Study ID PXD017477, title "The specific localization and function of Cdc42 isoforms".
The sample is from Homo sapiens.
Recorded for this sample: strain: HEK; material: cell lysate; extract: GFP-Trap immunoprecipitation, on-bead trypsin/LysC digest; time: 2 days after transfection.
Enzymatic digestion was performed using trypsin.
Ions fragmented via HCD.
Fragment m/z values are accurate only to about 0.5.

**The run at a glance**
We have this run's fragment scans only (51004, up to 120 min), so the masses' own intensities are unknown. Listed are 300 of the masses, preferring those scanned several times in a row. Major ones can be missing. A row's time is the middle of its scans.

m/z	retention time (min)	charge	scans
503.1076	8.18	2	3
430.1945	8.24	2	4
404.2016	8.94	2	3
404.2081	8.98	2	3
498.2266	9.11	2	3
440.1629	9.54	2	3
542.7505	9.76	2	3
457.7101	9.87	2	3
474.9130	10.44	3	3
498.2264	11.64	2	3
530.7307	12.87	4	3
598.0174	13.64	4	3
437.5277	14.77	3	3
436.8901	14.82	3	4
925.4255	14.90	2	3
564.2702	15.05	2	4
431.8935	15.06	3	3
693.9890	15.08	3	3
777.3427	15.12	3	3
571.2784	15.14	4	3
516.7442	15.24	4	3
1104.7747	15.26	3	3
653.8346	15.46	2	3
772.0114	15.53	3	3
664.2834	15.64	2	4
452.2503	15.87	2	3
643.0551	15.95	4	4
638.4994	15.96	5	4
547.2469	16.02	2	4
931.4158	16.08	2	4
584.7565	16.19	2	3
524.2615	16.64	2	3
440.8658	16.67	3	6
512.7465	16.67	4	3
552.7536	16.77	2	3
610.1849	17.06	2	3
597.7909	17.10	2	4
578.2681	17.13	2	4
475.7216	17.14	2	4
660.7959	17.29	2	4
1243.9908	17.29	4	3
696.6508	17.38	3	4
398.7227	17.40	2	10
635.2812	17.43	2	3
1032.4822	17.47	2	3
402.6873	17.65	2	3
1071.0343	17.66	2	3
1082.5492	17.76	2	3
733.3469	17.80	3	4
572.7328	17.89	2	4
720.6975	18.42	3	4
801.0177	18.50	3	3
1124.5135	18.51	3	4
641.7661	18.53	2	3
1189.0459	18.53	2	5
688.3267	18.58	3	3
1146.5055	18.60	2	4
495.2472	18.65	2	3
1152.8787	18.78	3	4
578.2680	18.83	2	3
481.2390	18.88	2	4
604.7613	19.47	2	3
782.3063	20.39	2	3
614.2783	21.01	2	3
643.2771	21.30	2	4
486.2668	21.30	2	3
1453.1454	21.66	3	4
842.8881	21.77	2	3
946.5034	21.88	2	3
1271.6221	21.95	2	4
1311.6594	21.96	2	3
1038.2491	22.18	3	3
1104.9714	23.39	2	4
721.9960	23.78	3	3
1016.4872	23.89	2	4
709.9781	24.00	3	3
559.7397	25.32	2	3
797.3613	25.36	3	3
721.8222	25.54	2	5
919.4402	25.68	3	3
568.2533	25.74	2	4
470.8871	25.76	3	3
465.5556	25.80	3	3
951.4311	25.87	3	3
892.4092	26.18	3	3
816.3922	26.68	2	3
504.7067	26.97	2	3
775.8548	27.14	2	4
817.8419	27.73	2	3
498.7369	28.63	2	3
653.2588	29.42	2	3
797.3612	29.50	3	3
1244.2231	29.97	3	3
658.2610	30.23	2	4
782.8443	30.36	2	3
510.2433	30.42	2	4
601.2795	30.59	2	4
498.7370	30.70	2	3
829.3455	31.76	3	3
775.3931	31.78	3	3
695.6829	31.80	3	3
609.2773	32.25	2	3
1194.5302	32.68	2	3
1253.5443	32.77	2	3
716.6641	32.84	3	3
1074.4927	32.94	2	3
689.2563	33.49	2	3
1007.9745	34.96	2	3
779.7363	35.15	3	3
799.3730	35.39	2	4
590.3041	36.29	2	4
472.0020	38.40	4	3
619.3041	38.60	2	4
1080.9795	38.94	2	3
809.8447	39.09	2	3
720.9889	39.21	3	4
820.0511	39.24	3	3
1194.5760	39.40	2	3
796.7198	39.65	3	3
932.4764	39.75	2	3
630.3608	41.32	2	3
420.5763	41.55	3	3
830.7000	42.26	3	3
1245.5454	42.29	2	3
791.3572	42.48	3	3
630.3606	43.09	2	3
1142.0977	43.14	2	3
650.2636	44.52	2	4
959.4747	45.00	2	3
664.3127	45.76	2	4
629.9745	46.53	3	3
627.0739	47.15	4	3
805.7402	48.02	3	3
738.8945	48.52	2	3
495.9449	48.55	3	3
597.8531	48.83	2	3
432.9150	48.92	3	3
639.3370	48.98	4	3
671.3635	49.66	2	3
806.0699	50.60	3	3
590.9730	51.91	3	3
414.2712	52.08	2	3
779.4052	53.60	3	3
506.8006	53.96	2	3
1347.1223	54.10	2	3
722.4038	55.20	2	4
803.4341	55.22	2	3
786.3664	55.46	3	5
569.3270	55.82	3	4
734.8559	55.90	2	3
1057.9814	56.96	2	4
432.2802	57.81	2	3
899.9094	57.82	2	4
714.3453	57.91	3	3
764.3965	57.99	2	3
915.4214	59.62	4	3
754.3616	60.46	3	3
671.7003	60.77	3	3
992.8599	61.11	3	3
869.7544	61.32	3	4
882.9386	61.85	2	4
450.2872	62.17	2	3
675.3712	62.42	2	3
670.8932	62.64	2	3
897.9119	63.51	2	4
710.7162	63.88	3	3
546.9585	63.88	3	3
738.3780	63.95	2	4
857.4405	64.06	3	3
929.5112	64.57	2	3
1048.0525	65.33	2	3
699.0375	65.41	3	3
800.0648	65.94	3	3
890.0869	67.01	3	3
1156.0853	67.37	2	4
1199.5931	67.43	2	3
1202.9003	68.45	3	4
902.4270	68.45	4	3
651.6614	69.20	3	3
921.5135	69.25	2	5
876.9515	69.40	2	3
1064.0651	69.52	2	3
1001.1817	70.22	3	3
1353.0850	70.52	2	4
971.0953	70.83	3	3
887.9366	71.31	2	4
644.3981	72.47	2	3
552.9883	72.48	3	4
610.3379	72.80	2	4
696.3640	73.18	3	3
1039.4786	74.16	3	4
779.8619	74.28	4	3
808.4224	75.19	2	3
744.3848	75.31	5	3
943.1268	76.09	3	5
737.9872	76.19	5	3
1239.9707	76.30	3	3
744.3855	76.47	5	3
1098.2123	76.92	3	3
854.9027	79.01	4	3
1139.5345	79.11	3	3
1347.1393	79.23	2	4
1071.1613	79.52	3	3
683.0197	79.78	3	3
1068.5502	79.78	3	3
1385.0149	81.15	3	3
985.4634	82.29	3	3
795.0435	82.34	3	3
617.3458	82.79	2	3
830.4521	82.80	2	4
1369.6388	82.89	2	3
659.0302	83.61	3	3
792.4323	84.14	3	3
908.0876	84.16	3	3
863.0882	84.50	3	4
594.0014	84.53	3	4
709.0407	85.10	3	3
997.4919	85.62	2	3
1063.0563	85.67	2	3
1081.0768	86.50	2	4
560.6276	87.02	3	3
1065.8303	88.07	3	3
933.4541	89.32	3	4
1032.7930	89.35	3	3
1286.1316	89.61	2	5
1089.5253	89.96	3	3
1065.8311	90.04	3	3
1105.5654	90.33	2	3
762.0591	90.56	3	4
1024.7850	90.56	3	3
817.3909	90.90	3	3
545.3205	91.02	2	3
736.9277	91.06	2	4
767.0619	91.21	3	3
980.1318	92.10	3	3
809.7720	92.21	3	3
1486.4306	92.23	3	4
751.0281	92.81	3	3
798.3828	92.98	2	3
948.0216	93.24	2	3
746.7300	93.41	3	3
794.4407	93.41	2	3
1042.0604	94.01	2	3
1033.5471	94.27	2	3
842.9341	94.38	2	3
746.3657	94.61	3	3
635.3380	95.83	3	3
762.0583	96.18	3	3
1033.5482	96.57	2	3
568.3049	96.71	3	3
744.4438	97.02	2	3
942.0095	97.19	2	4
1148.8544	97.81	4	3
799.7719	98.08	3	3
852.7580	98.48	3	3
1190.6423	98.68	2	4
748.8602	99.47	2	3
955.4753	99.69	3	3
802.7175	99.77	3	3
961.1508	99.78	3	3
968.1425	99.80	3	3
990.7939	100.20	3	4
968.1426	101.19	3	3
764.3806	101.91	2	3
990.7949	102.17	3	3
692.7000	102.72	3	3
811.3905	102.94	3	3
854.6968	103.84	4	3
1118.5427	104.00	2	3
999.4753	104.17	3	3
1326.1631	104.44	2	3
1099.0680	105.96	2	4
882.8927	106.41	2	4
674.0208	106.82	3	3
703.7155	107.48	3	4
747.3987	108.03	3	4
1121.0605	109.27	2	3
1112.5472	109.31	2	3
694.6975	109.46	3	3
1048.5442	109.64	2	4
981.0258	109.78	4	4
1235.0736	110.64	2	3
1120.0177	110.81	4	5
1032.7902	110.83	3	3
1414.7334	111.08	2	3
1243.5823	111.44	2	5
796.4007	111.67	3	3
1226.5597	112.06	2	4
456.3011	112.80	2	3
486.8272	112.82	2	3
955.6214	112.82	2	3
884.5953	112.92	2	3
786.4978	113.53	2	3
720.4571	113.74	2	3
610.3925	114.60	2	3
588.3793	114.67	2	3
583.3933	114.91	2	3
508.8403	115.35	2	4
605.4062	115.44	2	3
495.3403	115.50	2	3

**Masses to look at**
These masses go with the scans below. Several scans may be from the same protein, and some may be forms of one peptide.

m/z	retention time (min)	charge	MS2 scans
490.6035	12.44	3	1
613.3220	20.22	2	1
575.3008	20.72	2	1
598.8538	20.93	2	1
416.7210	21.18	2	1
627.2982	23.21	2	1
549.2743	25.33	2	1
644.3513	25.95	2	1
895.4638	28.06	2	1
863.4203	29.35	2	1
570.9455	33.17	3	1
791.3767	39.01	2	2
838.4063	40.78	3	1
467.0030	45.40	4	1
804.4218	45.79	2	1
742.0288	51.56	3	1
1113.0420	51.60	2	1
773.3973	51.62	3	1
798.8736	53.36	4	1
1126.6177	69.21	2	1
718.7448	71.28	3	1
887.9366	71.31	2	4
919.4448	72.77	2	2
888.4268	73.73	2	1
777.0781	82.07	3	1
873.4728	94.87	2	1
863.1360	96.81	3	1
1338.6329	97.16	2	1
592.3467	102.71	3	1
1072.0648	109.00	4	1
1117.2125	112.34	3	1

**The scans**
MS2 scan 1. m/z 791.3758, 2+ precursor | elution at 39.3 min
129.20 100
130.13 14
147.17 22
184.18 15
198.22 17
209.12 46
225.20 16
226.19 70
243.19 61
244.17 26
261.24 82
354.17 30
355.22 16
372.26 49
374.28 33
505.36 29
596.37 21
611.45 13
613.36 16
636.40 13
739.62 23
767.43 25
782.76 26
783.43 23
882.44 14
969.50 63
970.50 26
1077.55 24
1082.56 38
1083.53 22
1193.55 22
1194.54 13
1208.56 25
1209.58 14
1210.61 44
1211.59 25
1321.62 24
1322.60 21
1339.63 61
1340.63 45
Top hit: NKEQLSDMMMINK (firm, 99%)
From: Ras GTPase-activating-like protein IQGAP1 (IQGAP1, P46940)
Assignments: [(129.20, "y1-H2O"), (147.17, "y1"), (225.20, "b2-H2O"), (226.19, "b2-NH3"), (243.19, "b2"), (261.24, "y2"), (354.17, "b3-H2O"), (372.26, "b3"), (374.28, "y3"), (505.36, "y4"), (596.37, "b5-NH3"), (613.36, "b5"), (636.40, "y5"), (767.43, "y6"), (782.76, "precursor-H2O²⁺"), (882.44, "y7"), (969.50, "y8"), (970.50, "y8+i"), (1077.55, "b9"), (1082.56, "y9"), (1083.53, "y9+i"), (1193.55, "y10-NH3"), (1194.54, "y10-NH3+i"), (1208.56, "b10"), (1209.58, "b10+i"), (1210.61, "y10"), (1211.59, "y10+i"), (1321.62, "b11"), (1339.63, "y11"), (1340.63, "y11+i")]

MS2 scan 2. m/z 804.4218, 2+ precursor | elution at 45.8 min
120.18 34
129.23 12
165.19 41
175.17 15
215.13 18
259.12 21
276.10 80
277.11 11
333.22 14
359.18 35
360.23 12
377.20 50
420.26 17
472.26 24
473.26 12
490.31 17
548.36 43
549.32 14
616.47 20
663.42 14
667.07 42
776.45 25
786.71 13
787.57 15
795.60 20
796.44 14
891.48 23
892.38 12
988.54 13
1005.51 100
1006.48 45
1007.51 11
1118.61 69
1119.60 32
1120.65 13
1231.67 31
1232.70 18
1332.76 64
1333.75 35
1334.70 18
Top hit: FQTLINDLDKSTGR (firm, 99%)
From: Disheveled-associated activator of morphogenesis 1 (DAAM1, Q9Y4D1)
Assignments: [(175.17, "y1"), (215.13, "y2-NH3"), (259.12, "b2-NH3"), (276.10, "b2"), (333.22, "y3"), (359.18, "b3-H2O"), (377.20, "b3"), (420.26, "y4"), (472.26, "b4-H2O"), (490.31, "b4"), (548.36, "y5"), (549.32, "y5+i"), (616.47, "y11²⁺"), (663.42, "y6"), (667.07, "y12²⁺"), (776.45, "y7"), (795.60, "precursor-H2O²⁺"), (891.48, "y8"), (892.38, "y8+i"), (988.54, "y9-NH3"), (1005.51, "y9"), (1006.48, "y9+i"), (1118.61, "y10"), (1119.60, "y10+i"), (1231.67, "y11"), (1232.70, "y11+i"), (1332.76, "y12"), (1333.75, "y12+i")]

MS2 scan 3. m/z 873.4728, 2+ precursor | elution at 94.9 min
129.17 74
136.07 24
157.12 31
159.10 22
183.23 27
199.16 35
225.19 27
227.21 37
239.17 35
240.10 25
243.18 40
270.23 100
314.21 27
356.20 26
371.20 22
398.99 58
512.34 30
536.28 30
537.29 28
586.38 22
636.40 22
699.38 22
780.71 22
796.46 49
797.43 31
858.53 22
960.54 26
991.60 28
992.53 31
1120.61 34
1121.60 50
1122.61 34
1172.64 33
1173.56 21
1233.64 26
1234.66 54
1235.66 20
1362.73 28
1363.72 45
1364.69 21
Top hit: GVLLEIEDLQVNQ(+0.98)FK (tentative, 50%) / GVLLEIEDLQVN(+0.98)QFK (tentative, 40%)
From: Ras GTPase-activating-like protein IQGAP1 (IQGAP1, P46940)
Assignments for the leading candidate: [(129.17, "a2"), (157.12, "b2"), (270.23, "b3"), (512.34, "b5"), (537.29, "y4"), (636.40, "y5"), (992.53, "y8"), (1121.60, "y9"), (1122.61, "y9+i"), (1234.66, "y10"), (1235.66, "y10+i"), (1363.72, "y11"), (1364.69, "y11+i")]

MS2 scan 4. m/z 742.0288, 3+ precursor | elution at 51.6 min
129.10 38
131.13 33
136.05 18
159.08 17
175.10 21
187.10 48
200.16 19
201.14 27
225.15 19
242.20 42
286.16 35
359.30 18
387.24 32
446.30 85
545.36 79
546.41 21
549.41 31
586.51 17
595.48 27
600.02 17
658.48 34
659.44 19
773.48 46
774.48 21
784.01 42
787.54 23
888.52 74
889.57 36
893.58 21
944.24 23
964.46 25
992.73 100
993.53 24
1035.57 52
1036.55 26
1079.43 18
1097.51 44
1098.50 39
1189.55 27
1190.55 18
Top hit: KAKENSEESGEFDDLVSALR (firm, 99%)
From: Disheveled-associated activator of morphogenesis 1 (DAAM1, Q9Y4D1)
Assignments: [(175.10, "y1"), (200.16, "b2"), (286.16, "b5²⁺"), (359.30, "y3"), (387.24, "y7²⁺"), (446.30, "y4"), (545.36, "y5"), (546.41, "y5+i"), (586.51, "b11-H2O²⁺"), (595.48, "b11²⁺"), (658.48, "y6"), (659.44, "y6+i"), (773.48, "y7"), (774.48, "y7+i"), (784.01, "y14²⁺ or b14²⁺"), (787.54, "b7"), (888.52, "y8"), (889.57, "y8+i"), (1035.57, "y9"), (1036.55, "y9+i"), (1189.55, "b11"), (1190.55, "b11+i")]

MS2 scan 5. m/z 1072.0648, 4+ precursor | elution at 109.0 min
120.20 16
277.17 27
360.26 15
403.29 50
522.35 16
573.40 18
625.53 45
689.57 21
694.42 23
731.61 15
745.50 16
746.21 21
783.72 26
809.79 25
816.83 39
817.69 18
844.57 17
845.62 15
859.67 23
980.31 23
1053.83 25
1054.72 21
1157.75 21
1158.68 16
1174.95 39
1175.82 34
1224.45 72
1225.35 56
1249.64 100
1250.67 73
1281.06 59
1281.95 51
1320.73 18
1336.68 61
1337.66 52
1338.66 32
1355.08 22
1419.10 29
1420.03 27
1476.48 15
Top hit: LHEKGVLLEIEDLQVNQFKNVIFEISPTEEVGDFEVK (good, 90%)
From: Ras GTPase-activating-like protein IQGAP1 (IQGAP1, P46940)
Assignments: [(120.20, "F immonium"), (522.35, "y4"), (625.53, "y11²⁺"), (694.42, "y6"), (745.50, "b13²⁺ or b19³⁺"), (783.72, "b20³⁺"), (809.79, "b14²⁺"), (816.83, "b21³⁺"), (980.31, "b17²⁺"), (1053.83, "b18²⁺"), (1174.95, "b20²⁺"), (1224.45, "b21²⁺"), (1249.64, "y11"), (1250.67, "y11+i"), (1281.06, "b22²⁺"), (1336.68, "y12"), (1337.66, "y12+i"), (1419.10, "b24²⁺")]

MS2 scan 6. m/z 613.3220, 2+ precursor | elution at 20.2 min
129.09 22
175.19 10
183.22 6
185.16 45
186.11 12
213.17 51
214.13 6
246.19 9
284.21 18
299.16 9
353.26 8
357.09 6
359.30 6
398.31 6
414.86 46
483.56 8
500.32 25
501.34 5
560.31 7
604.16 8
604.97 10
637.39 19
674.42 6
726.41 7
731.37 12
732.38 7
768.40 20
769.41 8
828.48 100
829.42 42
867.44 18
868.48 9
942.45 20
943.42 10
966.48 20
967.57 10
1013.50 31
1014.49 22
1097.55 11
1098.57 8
Top hit: KMVVMHPMPR (firm, 99%)
From: Multifunctional protein CAD (CAD, P27708)
Assignments: [(175.19, "y1"), (359.30, "b3"), (500.32, "y4"), (501.34, "y4+i"), (637.39, "y5"), (726.41, "b6"), (768.40, "y6"), (769.41, "y6+i"), (867.44, "y7"), (868.48, "y7+i"), (966.48, "y8"), (967.57, "y8+i"), (1097.55, "y9"), (1098.57, "y9+i")]

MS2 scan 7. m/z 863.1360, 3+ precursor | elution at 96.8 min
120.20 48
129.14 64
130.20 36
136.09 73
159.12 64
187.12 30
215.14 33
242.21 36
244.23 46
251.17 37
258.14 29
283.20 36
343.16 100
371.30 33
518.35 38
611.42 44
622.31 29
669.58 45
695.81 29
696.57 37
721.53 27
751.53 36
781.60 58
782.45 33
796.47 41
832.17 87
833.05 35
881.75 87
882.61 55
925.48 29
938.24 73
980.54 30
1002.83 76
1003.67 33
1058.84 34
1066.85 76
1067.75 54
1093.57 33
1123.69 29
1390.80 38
Top hit: VDQIQEIVTGNPTVIKMVVSFNR (firm, 99%)
From: Ras GTPase-activating-like protein IQGAP1 (IQGAP1, P46940)
Assignments: [(120.20, "F immonium"), (187.12, "a2"), (215.14, "b2"), (343.16, "b3"), (622.31, "y5"), (695.81, "y12²⁺"), (721.53, "y6"), (781.60, "y14²⁺"), (832.17, "y15²⁺"), (881.75, "y16²⁺"), (925.48, "b8"), (938.24, "y17²⁺"), (980.54, "y8"), (1002.83, "y18²⁺"), (1066.85, "y19²⁺"), (1093.57, "y9"), (1390.80, "y12")]

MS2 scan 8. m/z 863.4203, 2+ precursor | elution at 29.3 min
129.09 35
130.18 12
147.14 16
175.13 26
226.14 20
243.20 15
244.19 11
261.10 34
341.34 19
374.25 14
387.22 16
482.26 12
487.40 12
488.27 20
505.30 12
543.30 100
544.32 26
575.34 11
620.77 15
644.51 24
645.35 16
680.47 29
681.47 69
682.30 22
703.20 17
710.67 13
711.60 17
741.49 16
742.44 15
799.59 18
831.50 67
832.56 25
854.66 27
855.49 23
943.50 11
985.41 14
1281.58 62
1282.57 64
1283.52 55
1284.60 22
Compared with scan 1, this peptide measures about 144.09 Da heavier. Recurring here: that scan's y1, y2, y3 and y4.
Top hit: KNKEQLSDM(+15.99)MMINK (tentative, 50%) / KNKEQLSDMM(+15.99)MINK (tentative, 45%)
From: Ras GTPase-activating-like protein IQGAP1 (IQGAP1, P46940)
Assignments for the leading candidate: [(129.09, "y1-H2O"), (147.14, "y1"), (226.14, "b2-NH3"), (243.20, "b2"), (261.10, "y2"), (374.25, "y3"), (482.26, "b4-H2O"), (487.40, "y4-H2O"), (488.27, "y4-NH3"), (505.30, "y4"), (741.49, "b6"), (799.59, "y13²⁺"), (854.66, "precursor-H2O²⁺"), (943.50, "b8"), (985.41, "y8")]

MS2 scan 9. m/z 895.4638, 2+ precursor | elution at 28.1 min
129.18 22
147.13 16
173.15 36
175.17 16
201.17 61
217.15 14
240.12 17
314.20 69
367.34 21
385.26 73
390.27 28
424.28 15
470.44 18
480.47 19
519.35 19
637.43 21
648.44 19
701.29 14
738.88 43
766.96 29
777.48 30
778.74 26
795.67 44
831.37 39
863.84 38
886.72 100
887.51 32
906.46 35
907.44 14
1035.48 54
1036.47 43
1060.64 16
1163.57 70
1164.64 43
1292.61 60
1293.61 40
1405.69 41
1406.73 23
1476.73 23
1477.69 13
Top hit: SLLALEKEEEEERSK (firm, 99%)
From: Disheveled-associated activator of morphogenesis 1 (DAAM1, Q9Y4D1)
Assignments: [(129.18, "y1-H2O"), (147.13, "y1"), (173.15, "a2"), (201.17, "b2"), (217.15, "y2-NH3"), (314.20, "b3"), (367.34, "b4-H2O"), (385.26, "b4"), (390.27, "y3"), (470.44, "a5"), (480.47, "b5-H2O"), (519.35, "y4"), (648.44, "y5"), (738.88, "y12²⁺"), (777.48, "y6"), (795.67, "y13²⁺"), (886.72, "precursor-H2O²⁺"), (906.46, "y7"), (907.44, "y7+i"), (1035.48, "y8"), (1036.47, "y8+i"), (1163.57, "y9"), (1164.64, "y9+i"), (1292.61, "y10"), (1293.61, "y10+i"), (1405.69, "y11"), (1406.73, "y11+i"), (1476.73, "y12"), (1477.69, "y12+i")]

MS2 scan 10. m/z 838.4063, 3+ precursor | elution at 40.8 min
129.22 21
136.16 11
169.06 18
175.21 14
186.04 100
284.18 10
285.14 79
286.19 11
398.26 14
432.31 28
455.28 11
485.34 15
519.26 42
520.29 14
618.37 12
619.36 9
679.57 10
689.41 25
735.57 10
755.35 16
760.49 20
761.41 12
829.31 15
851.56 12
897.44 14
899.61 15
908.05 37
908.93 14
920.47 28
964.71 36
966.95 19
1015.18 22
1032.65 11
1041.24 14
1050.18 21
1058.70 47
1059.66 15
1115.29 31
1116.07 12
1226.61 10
Top hit: GQVLSTINTNQMNNTHAAVSPCGR (good, 90%)
From: Transducin beta-like protein 2 (TBL2, Q9Y4P3)
Assignments: [(169.06, "b2-NH3"), (175.21, "y1"), (186.04, "b2"), (285.14, "b3"), (398.26, "b4"), (432.31, "y4"), (485.34, "b5"), (519.26, "y5"), (520.29, "y5+i"), (618.37, "y6"), (679.57, "y13²⁺"), (689.41, "y7"), (760.49, "y8"), (761.41, "y8+i"), (897.44, "y9"), (908.05, "y17²⁺"), (964.71, "y18²⁺"), (1015.18, "y19²⁺"), (1032.65, "b20-H2O²⁺"), (1058.70, "y20²⁺"), (1115.29, "y21²⁺"), (1226.61, "y12")]

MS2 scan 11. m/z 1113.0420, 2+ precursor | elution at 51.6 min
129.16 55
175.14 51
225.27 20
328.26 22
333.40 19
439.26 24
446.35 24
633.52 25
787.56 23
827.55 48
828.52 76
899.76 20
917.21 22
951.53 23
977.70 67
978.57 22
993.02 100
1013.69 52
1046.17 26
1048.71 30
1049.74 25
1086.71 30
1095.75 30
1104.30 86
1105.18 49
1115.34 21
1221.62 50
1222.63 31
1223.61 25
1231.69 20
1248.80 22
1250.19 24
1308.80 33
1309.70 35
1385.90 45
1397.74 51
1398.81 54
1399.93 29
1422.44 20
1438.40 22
Top hit: KAKENSEESGEFDDLVSALR picked at isotope +1 (good, 90%)
From: Disheveled-associated activator of morphogenesis 1 (DAAM1, Q9Y4D1)
Assignments: [(175.14, "y1"), (328.26, "b3"), (439.26, "b4-H2O"), (446.35, "y4"), (787.56, "b7"), (827.55, "y15²⁺"), (1048.71, "y19²⁺"), (1221.62, "y11"), (1222.63, "y11+i"), (1308.80, "y12")]

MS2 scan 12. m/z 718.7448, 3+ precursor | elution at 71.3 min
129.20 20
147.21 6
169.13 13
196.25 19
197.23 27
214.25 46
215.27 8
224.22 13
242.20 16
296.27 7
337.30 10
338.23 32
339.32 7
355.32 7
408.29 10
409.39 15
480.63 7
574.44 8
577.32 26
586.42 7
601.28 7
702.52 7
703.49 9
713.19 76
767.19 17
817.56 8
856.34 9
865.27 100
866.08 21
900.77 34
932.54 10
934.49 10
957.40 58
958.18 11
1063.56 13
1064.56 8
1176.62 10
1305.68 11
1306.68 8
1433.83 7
Top hit: QILAPVVKEIMDDKSLNIK (firm, 99%)
From: Ras GTPase-activating-like protein IQGAP1 (IQGAP1, P46940)
Assignments: [(129.20, "y1-H2O"), (147.21, "y1"), (214.25, "a2"), (224.22, "b2-H2O"), (242.20, "b2"), (337.30, "b3-H2O"), (338.23, "b3-NH3"), (355.32, "b3"), (408.29, "b4-H2O"), (409.39, "y7²⁺"), (574.44, "y5"), (577.32, "y15³⁺"), (702.52, "y6"), (703.49, "b7-H2O"), (713.19, "precursor-H2O³⁺"), (767.19, "y13²⁺"), (817.56, "y7"), (865.27, "y15²⁺"), (900.77, "y16²⁺"), (932.54, "y8"), (957.40, "y17²⁺"), (1063.56, "y9"), (1064.56, "y9+i"), (1176.62, "y10"), (1305.68, "y11"), (1306.68, "y11+i"), (1433.83, "y12")]

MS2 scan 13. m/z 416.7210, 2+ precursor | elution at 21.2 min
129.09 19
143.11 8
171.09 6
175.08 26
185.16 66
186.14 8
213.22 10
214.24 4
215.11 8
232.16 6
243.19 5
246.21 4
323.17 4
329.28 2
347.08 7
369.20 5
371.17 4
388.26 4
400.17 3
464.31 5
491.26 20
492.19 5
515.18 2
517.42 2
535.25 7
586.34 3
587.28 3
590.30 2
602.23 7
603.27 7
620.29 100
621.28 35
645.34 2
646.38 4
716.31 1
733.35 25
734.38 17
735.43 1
Top hit: VIECNVR (good, 90%)
From: Multifunctional protein CAD (CAD, P27708)
Assignments: [(175.08, "y1"), (185.16, "a2"), (213.22, "b2"), (246.21, "y4²⁺"), (371.17, "y3-NH3"), (388.26, "y3"), (491.26, "y4"), (492.19, "y4+i"), (602.23, "y5-H2O"), (603.27, "y5-NH3"), (620.29, "y5"), (621.28, "y5+i"), (716.31, "y6-NH3"), (733.35, "y6")]

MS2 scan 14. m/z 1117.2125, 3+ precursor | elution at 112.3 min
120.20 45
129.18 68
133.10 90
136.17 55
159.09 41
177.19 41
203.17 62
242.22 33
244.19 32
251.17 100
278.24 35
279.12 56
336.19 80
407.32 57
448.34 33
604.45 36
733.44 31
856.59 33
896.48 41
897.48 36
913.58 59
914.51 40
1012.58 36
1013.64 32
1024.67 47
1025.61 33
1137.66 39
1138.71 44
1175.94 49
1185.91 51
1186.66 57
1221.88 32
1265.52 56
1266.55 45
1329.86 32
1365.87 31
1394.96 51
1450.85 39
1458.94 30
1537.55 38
Top hit: FMGVQMETFMLHYQDLLQLQYEGVAVMK (good, 90%)
From: Ras GTPase-activating-like protein IQGAP1 (IQGAP1, P46940)
Assignments: [(120.20, "F immonium"), (129.18, "y1-H2O"), (136.17, "Y immonium"), (251.17, "a2"), (278.24, "y2"), (279.12, "b2"), (336.19, "b3"), (448.34, "y4"), (604.45, "y6"), (733.44, "y7"), (896.48, "y8"), (1024.67, "y9 or y26³⁺"), (1137.66, "y10")]

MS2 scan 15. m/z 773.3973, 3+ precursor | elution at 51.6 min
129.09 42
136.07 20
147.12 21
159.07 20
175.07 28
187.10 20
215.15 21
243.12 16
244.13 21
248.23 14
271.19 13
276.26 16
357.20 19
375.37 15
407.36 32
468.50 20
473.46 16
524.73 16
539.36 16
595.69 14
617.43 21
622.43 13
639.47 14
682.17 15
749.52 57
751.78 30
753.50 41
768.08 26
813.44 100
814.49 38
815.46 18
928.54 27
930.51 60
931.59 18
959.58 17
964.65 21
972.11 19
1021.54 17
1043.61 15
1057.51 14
Top hit: ARDDYKTLINAEDPPM(+15.99)VVVR (good, 90%)
From: Ras GTPase-activating-like protein IQGAP1 (IQGAP1, P46940)
Assignments: [(136.07, "Y immonium"), (175.07, "y1"), (187.10, "y3²⁺"), (375.37, "b6²⁺"), (407.36, "y7²⁺"), (595.69, "b10²⁺"), (749.52, "b6"), (753.50, "b13²⁺"), (813.44, "y7"), (814.49, "y7+i"), (928.54, "y8"), (964.65, "b17-H2O²⁺"), (1057.51, "y9")]

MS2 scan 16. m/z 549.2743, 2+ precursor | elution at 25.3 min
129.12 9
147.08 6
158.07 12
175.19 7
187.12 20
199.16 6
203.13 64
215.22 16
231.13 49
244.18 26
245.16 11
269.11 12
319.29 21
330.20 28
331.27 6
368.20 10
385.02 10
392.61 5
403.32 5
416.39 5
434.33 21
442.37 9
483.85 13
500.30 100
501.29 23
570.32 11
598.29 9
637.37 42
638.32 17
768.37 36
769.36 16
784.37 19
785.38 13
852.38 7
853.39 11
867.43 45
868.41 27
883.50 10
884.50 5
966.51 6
Against scan 6, this peptide measures about 128.10 Da lighter. Recurring here: scan 6's y1, y4, y5, y6, y7 and y8. Moved by the same mass: that scan's b3 to 231.13 (b2 here), b6 to 598.29 (b5 here).
Top hit: MVVMHPMPR (firm, 99%)
From: Multifunctional protein CAD (CAD, P27708)
Assignments: [(158.07, "y1-NH3"), (175.19, "y1"), (203.13, "a2"), (231.13, "b2"), (319.29, "y5²⁺"), (330.20, "b3"), (403.32, "y3"), (434.33, "y7²⁺"), (483.85, "y8²⁺"), (500.30, "y4"), (501.29, "y4+i"), (570.32, "a5"), (598.29, "b5"), (637.37, "y5"), (638.32, "y5+i"), (768.37, "y6"), (769.36, "y6+i"), (867.43, "y7"), (868.41, "y7+i"), (966.51, "y8")]

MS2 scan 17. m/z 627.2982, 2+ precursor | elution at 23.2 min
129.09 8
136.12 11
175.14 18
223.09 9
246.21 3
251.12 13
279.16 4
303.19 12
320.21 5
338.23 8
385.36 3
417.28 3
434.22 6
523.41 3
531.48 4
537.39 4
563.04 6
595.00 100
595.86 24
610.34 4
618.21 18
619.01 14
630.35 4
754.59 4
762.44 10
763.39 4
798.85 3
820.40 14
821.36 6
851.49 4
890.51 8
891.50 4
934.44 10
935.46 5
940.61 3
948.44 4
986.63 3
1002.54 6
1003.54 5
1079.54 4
Top hit: YRNPVSQCMR (good, 90%)
From: TAR DNA-binding protein 43 (TARDBP, Q13148)
Assignments: [(175.14, "y1"), (303.19, "b2-NH3"), (320.21, "b2"), (417.28, "b3-NH3"), (434.22, "b3"), (618.21, "precursor-H2O²⁺"), (630.35, "b5"), (820.40, "y7"), (821.36, "y7+i"), (934.44, "y8"), (935.46, "y8+i"), (948.44, "b8"), (1079.54, "b9")]

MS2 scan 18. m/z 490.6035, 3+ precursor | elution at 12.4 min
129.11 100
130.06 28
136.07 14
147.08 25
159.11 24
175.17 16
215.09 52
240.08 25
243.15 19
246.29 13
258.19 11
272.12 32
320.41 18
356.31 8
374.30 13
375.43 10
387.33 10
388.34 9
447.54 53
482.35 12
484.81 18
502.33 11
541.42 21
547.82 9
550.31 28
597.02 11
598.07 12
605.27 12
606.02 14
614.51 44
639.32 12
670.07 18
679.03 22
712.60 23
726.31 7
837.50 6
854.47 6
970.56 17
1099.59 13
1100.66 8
Top hit: LEKETTEHKQVK (firm, 99%)
From: Disheveled-associated activator of morphogenesis 1 (DAAM1, Q9Y4D1)
Assignments: [(129.11, "y1-H2O"), (147.08, "y1"), (215.09, "a2"), (243.15, "b2"), (246.29, "y2"), (320.41, "y5²⁺"), (356.31, "y3-H2O"), (374.30, "y3"), (482.35, "b4-H2O"), (502.33, "y4"), (541.42, "y9-H2O²⁺"), (550.31, "y9²⁺"), (614.51, "y10²⁺"), (639.32, "y5"), (670.07, "y11-H2O²⁺"), (679.03, "y11²⁺"), (970.56, "y8"), (1099.59, "y9"), (1100.66, "y9+i")]

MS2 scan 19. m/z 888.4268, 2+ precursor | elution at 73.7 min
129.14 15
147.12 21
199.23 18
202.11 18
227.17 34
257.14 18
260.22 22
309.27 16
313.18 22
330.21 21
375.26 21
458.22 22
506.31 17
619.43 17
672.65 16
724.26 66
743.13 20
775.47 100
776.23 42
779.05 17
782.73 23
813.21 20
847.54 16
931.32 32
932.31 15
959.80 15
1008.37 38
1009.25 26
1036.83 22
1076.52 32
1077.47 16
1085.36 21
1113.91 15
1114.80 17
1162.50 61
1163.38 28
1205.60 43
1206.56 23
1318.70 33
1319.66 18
Top hit: SNQQLENDLN(+0.98)LMDIK (good, 90%) / SNQQLEN(+0.98)DLNLMDIK (speculative, 10%)
From: Ras GTPase-activating-like protein IQGAP1 (IQGAP1, P46940)
Assignments for the leading candidate: [(129.14, "y1-H2O"), (147.12, "y1"), (202.11, "b2"), (260.22, "y2"), (313.18, "b3-NH3"), (330.21, "b3"), (375.26, "y3"), (458.22, "b4"), (506.31, "y4"), (619.43, "y5"), (724.26, "y12²⁺"), (779.05, "y13-H2O²⁺"), (847.54, "y7"), (1076.52, "y9"), (1077.47, "y9+i"), (1205.60, "y10"), (1206.56, "y10+i"), (1318.70, "y11"), (1319.66, "y11+i")]

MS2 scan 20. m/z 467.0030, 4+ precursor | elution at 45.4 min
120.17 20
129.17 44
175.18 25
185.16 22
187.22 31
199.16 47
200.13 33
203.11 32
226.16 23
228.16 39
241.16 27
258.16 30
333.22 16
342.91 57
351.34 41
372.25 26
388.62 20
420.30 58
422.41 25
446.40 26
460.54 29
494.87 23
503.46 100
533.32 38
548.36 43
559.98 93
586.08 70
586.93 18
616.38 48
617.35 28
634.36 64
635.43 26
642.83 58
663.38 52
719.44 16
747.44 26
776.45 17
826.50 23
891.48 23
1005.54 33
Relative to scan 2, this peptide measures about 257.15 Da heavier. The peaks in common include scan 2's y1, y3, y4, y5, y6, y7, y8 and y9. Shifted by that mass: scan 2's b2 to 533.32 (b4 here), b3 to 634.36 (b5 here), b4 to 747.44 (b6 here).
Top hit: TRFQTLINDLDKSTGR (firm, 99%)
From: Disheveled-associated activator of morphogenesis 1 (DAAM1, Q9Y4D1)
Assignments: [(120.17, "F immonium"), (175.18, "y1"), (203.11, "b3²⁺"), (241.16, "b2-NH3"), (258.16, "b2"), (333.22, "y3"), (420.30, "y4"), (446.40, "y8²⁺"), (503.46, "y9²⁺"), (533.32, "b4"), (548.36, "y5"), (559.98, "y10²⁺"), (616.38, "y11²⁺ or b5-H2O"), (634.36, "b5"), (635.43, "b5+i"), (663.38, "y6"), (719.44, "a6"), (747.44, "b6"), (776.45, "y7"), (891.48, "y8"), (1005.54, "y9")]

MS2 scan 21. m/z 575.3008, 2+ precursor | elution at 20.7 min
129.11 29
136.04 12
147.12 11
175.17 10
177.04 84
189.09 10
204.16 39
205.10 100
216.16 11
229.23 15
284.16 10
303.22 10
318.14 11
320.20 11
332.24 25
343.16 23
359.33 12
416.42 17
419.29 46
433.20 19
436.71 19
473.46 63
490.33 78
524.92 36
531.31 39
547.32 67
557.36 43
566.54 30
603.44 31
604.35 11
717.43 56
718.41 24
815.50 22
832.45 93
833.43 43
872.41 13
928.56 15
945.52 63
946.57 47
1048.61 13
Top hit: TCLDNLASKGK (good, 90%)
From: Ras GTPase-activating-like protein IQGAP1 (IQGAP1, P46940)
Assignments: [(129.11, "y1-H2O"), (147.12, "y1"), (177.04, "a2"), (204.16, "y2"), (205.10, "b2"), (318.14, "b3"), (332.24, "y3"), (359.33, "y7²⁺"), (419.29, "y4"), (433.20, "b4"), (473.46, "y9²⁺"), (490.33, "y5"), (524.92, "y10²⁺"), (547.32, "b5"), (566.54, "precursor-H2O²⁺"), (603.44, "y6"), (604.35, "y6+i"), (717.43, "y7"), (718.41, "y7+i"), (815.50, "y8-NH3"), (832.45, "y8"), (833.43, "y8+i"), (928.56, "y9-NH3 or b9-H2O"), (945.52, "y9"), (1048.61, "y10")]

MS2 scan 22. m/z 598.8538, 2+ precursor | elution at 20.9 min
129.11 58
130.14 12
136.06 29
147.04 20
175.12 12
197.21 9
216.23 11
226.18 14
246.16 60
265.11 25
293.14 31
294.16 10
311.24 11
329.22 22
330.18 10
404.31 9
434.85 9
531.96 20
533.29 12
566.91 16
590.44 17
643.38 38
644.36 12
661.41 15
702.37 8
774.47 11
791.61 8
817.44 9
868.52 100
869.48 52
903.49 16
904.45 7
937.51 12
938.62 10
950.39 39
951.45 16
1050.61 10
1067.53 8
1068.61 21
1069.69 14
Top hit: KSIPQPTNALK (firm, 99%)
From: Disheveled-associated activator of morphogenesis 1 (DAAM1, Q9Y4D1)
Assignments: [(129.11, "y1-H2O"), (147.04, "y1"), (216.23, "b2"), (311.24, "b3-H2O"), (329.22, "b3"), (434.85, "y8²⁺"), (643.38, "y6"), (644.36, "y6+i"), (868.52, "y8"), (869.48, "y8+i"), (937.51, "b9"), (1050.61, "b10"), (1068.61, "y10"), (1069.69, "y10+i")]

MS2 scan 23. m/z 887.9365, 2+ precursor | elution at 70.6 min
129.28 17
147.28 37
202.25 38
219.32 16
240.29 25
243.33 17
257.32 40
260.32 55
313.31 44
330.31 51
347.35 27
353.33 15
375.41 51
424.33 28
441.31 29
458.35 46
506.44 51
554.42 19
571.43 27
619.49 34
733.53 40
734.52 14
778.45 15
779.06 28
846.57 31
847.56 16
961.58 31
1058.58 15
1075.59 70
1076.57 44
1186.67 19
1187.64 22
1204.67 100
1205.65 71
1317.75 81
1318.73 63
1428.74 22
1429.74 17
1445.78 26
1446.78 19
Compared with scan 19, this peptide measures about 0.98 Da lighter. Shared peaks include that scan's b2, b3, b4, y1, y2, y3, y4 and y5.
Top hit: SNQQLENDLNLMDIK (firm, 99%)
From: Ras GTPase-activating-like protein IQGAP1 (IQGAP1, P46940)
Assignments: [(129.28, "y1-H2O"), (147.28, "y1"), (202.25, "b2"), (243.33, "y2-NH3"), (260.32, "y2"), (313.31, "b3-NH3"), (330.31, "b3"), (375.41, "y3"), (441.31, "b4-NH3"), (458.35, "b4"), (506.44, "y4"), (554.42, "b5-NH3"), (571.43, "b5"), (619.49, "y5"), (733.53, "y6"), (734.52, "y6+i"), (778.45, "y13-H2O²⁺"), (846.57, "y7"), (847.56, "y7+i"), (961.58, "y8"), (1058.58, "y9-NH3"), (1075.59, "y9"), (1076.57, "y9+i"), (1186.67, "y10-H2O"), (1187.64, "y10-NH3"), (1204.67, "y10"), (1205.65, "y10+i"), (1317.75, "y11"), (1318.73, "y11+i"), (1428.74, "y12-NH3"), (1429.74, "y12-NH3+i"), (1445.78, "y12"), (1446.78, "y12+i")]

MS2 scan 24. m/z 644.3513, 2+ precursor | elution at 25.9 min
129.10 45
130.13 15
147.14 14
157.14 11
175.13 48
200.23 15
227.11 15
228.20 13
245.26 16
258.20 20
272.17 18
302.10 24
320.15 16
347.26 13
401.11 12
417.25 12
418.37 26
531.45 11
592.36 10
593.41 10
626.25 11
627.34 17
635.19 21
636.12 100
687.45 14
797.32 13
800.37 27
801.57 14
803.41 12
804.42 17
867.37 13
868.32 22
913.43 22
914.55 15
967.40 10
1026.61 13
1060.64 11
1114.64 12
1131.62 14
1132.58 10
Top hit: RAQNCNILLSR (good, 90%)
From: Disheveled-associated activator of morphogenesis 1 (DAAM1, Q9Y4D1)
Assignments: [(129.10, "a1"), (157.14, "y1-H2O"), (175.13, "y1"), (200.23, "a2"), (228.20, "b2"), (635.19, "precursor-H2O²⁺"), (687.45, "b6"), (800.37, "b7"), (801.57, "b7+i"), (913.43, "b8"), (914.55, "b8+i"), (1026.61, "b9"), (1060.64, "y9"), (1131.62, "y10"), (1132.58, "y10+i")]

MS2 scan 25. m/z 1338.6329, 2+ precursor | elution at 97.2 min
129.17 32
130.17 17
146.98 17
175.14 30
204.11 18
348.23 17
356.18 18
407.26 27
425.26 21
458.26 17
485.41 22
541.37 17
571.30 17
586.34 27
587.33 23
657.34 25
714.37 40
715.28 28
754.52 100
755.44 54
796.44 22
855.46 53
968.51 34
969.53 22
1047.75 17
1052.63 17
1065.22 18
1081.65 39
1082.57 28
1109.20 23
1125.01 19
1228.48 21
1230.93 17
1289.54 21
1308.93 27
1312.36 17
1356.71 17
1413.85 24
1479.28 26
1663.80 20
Top hit: FGSTQEYEACFGQFILTPHIMTR (good, 90%)
From: Multifunctional protein CAD (CAD, P27708)
Assignments: [(175.14, "y1"), (407.26, "y3"), (657.34, "y5"), (754.52, "y6"), (755.44, "y6+i"), (796.44, "b7-NH3"), (855.46, "y7"), (968.51, "y8"), (969.53, "y8+i"), (1081.65, "y9"), (1082.57, "y9+i"), (1356.71, "y11"), (1413.85, "y12"), (1663.80, "y14")]

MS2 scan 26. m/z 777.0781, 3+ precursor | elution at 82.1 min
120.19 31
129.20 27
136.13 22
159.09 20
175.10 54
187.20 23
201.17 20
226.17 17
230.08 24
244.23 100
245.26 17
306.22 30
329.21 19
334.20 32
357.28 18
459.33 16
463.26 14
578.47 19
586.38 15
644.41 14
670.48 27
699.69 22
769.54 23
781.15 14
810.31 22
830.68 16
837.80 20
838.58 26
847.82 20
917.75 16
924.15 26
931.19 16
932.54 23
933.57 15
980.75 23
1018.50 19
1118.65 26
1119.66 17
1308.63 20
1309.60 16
Top hit: NDVAHKQLSAFGEYVAEILPK (good, 90%)
From: NADH dehydrogenase [ubiquinone] iron-sulfur protein 3, mitochondrial (NDUFS3, O75489)
Assignments: [(120.19, "F immonium"), (129.20, "y1-H2O"), (136.13, "Y immonium"), (226.17, "y2-H2O"), (230.08, "b2"), (244.23, "y2"), (329.21, "b3"), (357.28, "y3"), (644.41, "y17³⁺"), (670.48, "y6"), (699.69, "b13²⁺"), (769.54, "y7"), (781.15, "b14²⁺"), (830.68, "b15²⁺"), (932.54, "y8"), (933.57, "y8+i"), (1118.65, "y10"), (1119.66, "y10+i")]

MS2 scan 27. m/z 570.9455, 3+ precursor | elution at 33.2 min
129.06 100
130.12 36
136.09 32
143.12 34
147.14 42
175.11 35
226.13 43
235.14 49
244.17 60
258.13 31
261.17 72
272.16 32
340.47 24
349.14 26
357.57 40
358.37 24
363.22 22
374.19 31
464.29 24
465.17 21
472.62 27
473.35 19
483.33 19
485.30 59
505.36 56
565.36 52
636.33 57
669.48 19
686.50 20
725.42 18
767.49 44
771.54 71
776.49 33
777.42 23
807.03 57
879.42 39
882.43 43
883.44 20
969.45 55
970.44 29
Relative to scan 1, the neutral mass is about 129.08 Da heavier. Shared peaks include that scan's y1, y2, y3, y4, y5, y6, y7 and y8.
Top hit: KNKEQ(+0.98)LSDMMMINK (fair, 75%) / KN(+0.98)KEQLSDMMMINK (speculative, 20%)
From: Ras GTPase-activating-like protein IQGAP1 (IQGAP1, P46940)
Assignments for the leading candidate: [(129.06, "y1-H2O"), (147.14, "y1"), (226.13, "b2-NH3"), (261.17, "y2"), (374.19, "y3"), (472.62, "b8²⁺"), (483.33, "b4-NH3"), (485.30, "y8²⁺"), (505.36, "y4"), (565.36, "precursor-H2O³⁺"), (636.33, "y5"), (669.48, "b11²⁺"), (725.42, "b6-NH3"), (767.49, "y6"), (882.43, "y7"), (883.44, "y7+i"), (969.45, "y8"), (970.44, "y8+i")]

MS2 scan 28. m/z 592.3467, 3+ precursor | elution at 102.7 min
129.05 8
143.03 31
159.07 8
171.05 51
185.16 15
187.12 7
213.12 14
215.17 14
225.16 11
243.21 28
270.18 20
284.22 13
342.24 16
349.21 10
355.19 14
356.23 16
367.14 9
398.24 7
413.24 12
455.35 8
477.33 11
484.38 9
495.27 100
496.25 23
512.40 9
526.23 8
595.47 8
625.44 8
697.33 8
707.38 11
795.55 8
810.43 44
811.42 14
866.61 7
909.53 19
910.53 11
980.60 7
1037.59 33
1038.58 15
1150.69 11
Top hit: VAVLEILGAVCLVPGGHK (good, 90%)
From: Disheveled-associated activator of morphogenesis 1 (DAAM1, Q9Y4D1) (or a close relative)
Assignments: [(129.05, "y1-H2O"), (143.03, "a2"), (171.05, "b2"), (270.18, "b3"), (284.22, "y2"), (398.24, "y4"), (455.35, "y9²⁺"), (477.33, "y5-H2O"), (495.27, "y5"), (496.25, "y5+i"), (512.40, "b5"), (625.44, "b6"), (697.33, "y14²⁺"), (707.38, "y7"), (795.55, "b8"), (810.43, "y8"), (811.42, "y8+i"), (866.61, "b9"), (909.53, "y9"), (910.53, "y9+i"), (980.60, "y10"), (1037.59, "y11"), (1038.58, "y11+i"), (1150.69, "y12")]

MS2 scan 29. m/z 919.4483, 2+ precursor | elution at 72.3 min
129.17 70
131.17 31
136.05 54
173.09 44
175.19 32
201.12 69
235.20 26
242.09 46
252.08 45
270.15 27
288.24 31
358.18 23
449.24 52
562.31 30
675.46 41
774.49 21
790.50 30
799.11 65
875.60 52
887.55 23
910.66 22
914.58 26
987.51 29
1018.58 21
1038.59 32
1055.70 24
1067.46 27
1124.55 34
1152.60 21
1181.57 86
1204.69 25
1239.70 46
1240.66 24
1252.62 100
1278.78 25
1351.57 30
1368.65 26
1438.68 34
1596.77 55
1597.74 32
Top hit: LQPMESNYTVLIGGCGR (good, 90%)
From: Pentatricopeptide repeat-containing protein 1, mitochondrial (PTCD1, O75127)
Assignments: [(136.05, "Y immonium"), (175.19, "y1"), (242.09, "b2"), (449.24, "y5"), (562.31, "y6"), (675.46, "y7"), (774.49, "y8"), (799.11, "y15²⁺"), (875.60, "y9"), (910.66, "precursor-H2O²⁺"), (1038.59, "y10"), (1152.60, "y11"), (1239.70, "y12"), (1240.66, "y12+i"), (1368.65, "y13"), (1596.77, "y15"), (1597.74, "y15+i")]

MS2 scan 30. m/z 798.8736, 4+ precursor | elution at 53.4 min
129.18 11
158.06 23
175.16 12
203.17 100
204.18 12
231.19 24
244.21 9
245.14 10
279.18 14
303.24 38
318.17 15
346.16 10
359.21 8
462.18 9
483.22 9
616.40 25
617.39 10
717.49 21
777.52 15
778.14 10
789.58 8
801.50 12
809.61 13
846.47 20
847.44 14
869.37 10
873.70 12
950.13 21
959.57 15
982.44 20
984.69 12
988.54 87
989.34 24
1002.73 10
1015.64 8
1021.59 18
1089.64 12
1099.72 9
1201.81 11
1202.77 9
Top hit: MVDENCVGFDHTVKPVSDMELETPTDKR (good, 90%)
From: Multifunctional protein CAD (CAD, P27708)
Assignments: [(158.06, "y1-NH3"), (175.16, "y1"), (203.17, "a2"), (231.19, "b2"), (303.24, "y2"), (318.17, "a3"), (346.16, "b3"), (359.21, "y6²⁺"), (616.40, "y5"), (617.39, "y5+i"), (717.49, "y6"), (809.61, "y14²⁺"), (846.47, "y7"), (873.70, "y15²⁺"), (950.13, "y25³⁺"), (959.57, "y8"), (988.54, "y26³⁺"), (1015.64, "y27-NH3³⁺"), (1099.72, "y19²⁺"), (1201.81, "y21²⁺")]

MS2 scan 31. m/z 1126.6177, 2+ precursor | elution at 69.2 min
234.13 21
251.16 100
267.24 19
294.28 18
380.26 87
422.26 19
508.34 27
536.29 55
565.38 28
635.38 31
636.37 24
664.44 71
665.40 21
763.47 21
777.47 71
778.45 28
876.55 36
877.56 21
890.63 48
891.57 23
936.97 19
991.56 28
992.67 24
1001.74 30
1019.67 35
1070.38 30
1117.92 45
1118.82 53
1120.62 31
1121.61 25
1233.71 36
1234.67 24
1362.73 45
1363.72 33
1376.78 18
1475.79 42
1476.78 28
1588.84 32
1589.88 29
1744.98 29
Top hit: LHEKGVLLEIEDLQVNQFK (firm, 99%)
From: Ras GTPase-activating-like protein IQGAP1 (IQGAP1, P46940)
Assignments: [(234.13, "b2-NH3"), (251.16, "b2"), (294.28, "y2"), (380.26, "b3"), (422.26, "y3"), (508.34, "b4"), (536.29, "y4"), (565.38, "b5"), (635.38, "y5"), (664.44, "b6"), (665.40, "b6+i"), (763.47, "y6"), (777.47, "b7"), (778.45, "b7+i"), (876.55, "y7"), (877.56, "y7+i"), (890.63, "b8"), (891.57, "b8+i"), (936.97, "y16²⁺"), (991.56, "y8"), (1001.74, "y17²⁺"), (1019.67, "b9"), (1070.38, "y18²⁺"), (1117.92, "precursor-H2O²⁺"), (1120.62, "y9"), (1121.61, "y9+i"), (1233.71, "y10"), (1234.67, "y10+i"), (1362.73, "y11"), (1363.72, "y11+i"), (1376.78, "b12"), (1475.79, "y12"), (1476.78, "y12+i"), (1588.84, "y13"), (1589.88, "y13+i"), (1744.98, "y15")]

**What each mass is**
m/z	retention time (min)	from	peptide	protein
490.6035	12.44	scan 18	LEKETTEHKQVK	DAAM1
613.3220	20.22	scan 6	KMVVMHPMPR	CAD
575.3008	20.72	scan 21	TCLDNLASKGK	IQGAP1
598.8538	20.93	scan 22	KSIPQPTNALK	DAAM1
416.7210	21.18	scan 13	VIECNVR	CAD
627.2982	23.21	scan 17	YRNPVSQCMR	TARDBP
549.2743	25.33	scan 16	MVVMHPMPR	CAD
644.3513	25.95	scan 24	RAQNCNILLSR	DAAM1
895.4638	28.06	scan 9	SLLALEKEEEEERSK	DAAM1
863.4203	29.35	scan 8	KNKEQLSDM(+15.99)MMINK (site uncertain)	IQGAP1
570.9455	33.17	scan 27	KNKEQ(+0.98)LSDMMMINK (site uncertain)	IQGAP1
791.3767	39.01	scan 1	NKEQLSDMMMINK	IQGAP1
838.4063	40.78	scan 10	GQVLSTINTNQMNNTHAAVSPCGR	TBL2
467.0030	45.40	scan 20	TRFQTLINDLDKSTGR	DAAM1
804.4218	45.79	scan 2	FQTLINDLDKSTGR	DAAM1
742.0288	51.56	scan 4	KAKENSEESGEFDDLVSALR	DAAM1
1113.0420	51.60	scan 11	KAKENSEESGEFDDLVSALR picked at isotope +1	DAAM1
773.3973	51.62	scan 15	ARDDYKTLINAEDPPM(+15.99)VVVR	IQGAP1
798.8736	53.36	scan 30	MVDENCVGFDHTVKPVSDMELETPTDKR	CAD
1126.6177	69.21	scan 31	LHEKGVLLEIEDLQVNQFK	IQGAP1
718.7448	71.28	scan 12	QILAPVVKEIMDDKSLNIK	IQGAP1
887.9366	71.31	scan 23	SNQQLENDLNLMDIK	IQGAP1
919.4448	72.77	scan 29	LQPMESNYTVLIGGCGR	PTCD1
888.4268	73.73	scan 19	SNQQLENDLN(+0.98)LMDIK (site uncertain)	IQGAP1
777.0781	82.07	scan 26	NDVAHKQLSAFGEYVAEILPK	NDUFS3
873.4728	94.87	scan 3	GVLLEIEDLQVNQ(+0.98)FK (site uncertain)	IQGAP1
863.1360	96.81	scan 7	VDQIQEIVTGNPTVIKMVVSFNR	IQGAP1
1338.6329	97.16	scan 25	FGSTQEYEACFGQFILTPHIMTR	CAD
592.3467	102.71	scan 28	VAVLEILGAVCLVPGGHK	DAAM1 (or a close relative)
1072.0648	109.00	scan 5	LHEKGVLLEIEDLQVNQFKNVIFEISPTEEVGDFEVK	IQGAP1
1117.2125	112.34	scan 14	FMGVQMETFMLHYQDLLQLQYEGVAVMK	IQGAP1

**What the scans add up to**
- Scans 1, 3, 5, 7, 8, 12, 14, 15, 19, 21, 23, 27 and 31: 11 peptides of Ras GTPase-activating-like protein IQGAP1 (IQGAP1, P46940). These scans cover residues 851-870, 902-916, 940-953, 1038-1060, 1070-1088, 1533-1543, 1568-1604 and 1607-1634 of its 1657 residues.
- Scans 2, 4, 9, 11, 18, 20, 22, 24 and 28: 8 peptides of Disheveled-associated activator of morphogenesis 1 (DAAM1, Q9Y4D1). These scans cover residues 118-132, 221-238, 255-270, 494-505, 601-611, 692-702 and 1022-1041 of its 1078 residues. 1 of the peptides could also come from a close relative.
- Scans 6, 13, 16, 25 and 30: 5 peptides of Multifunctional protein CAD (CAD, P27708). These scans cover residues 782-809, 1212-1218, 2152-2174 and 2178-2187 of its 2225 residues.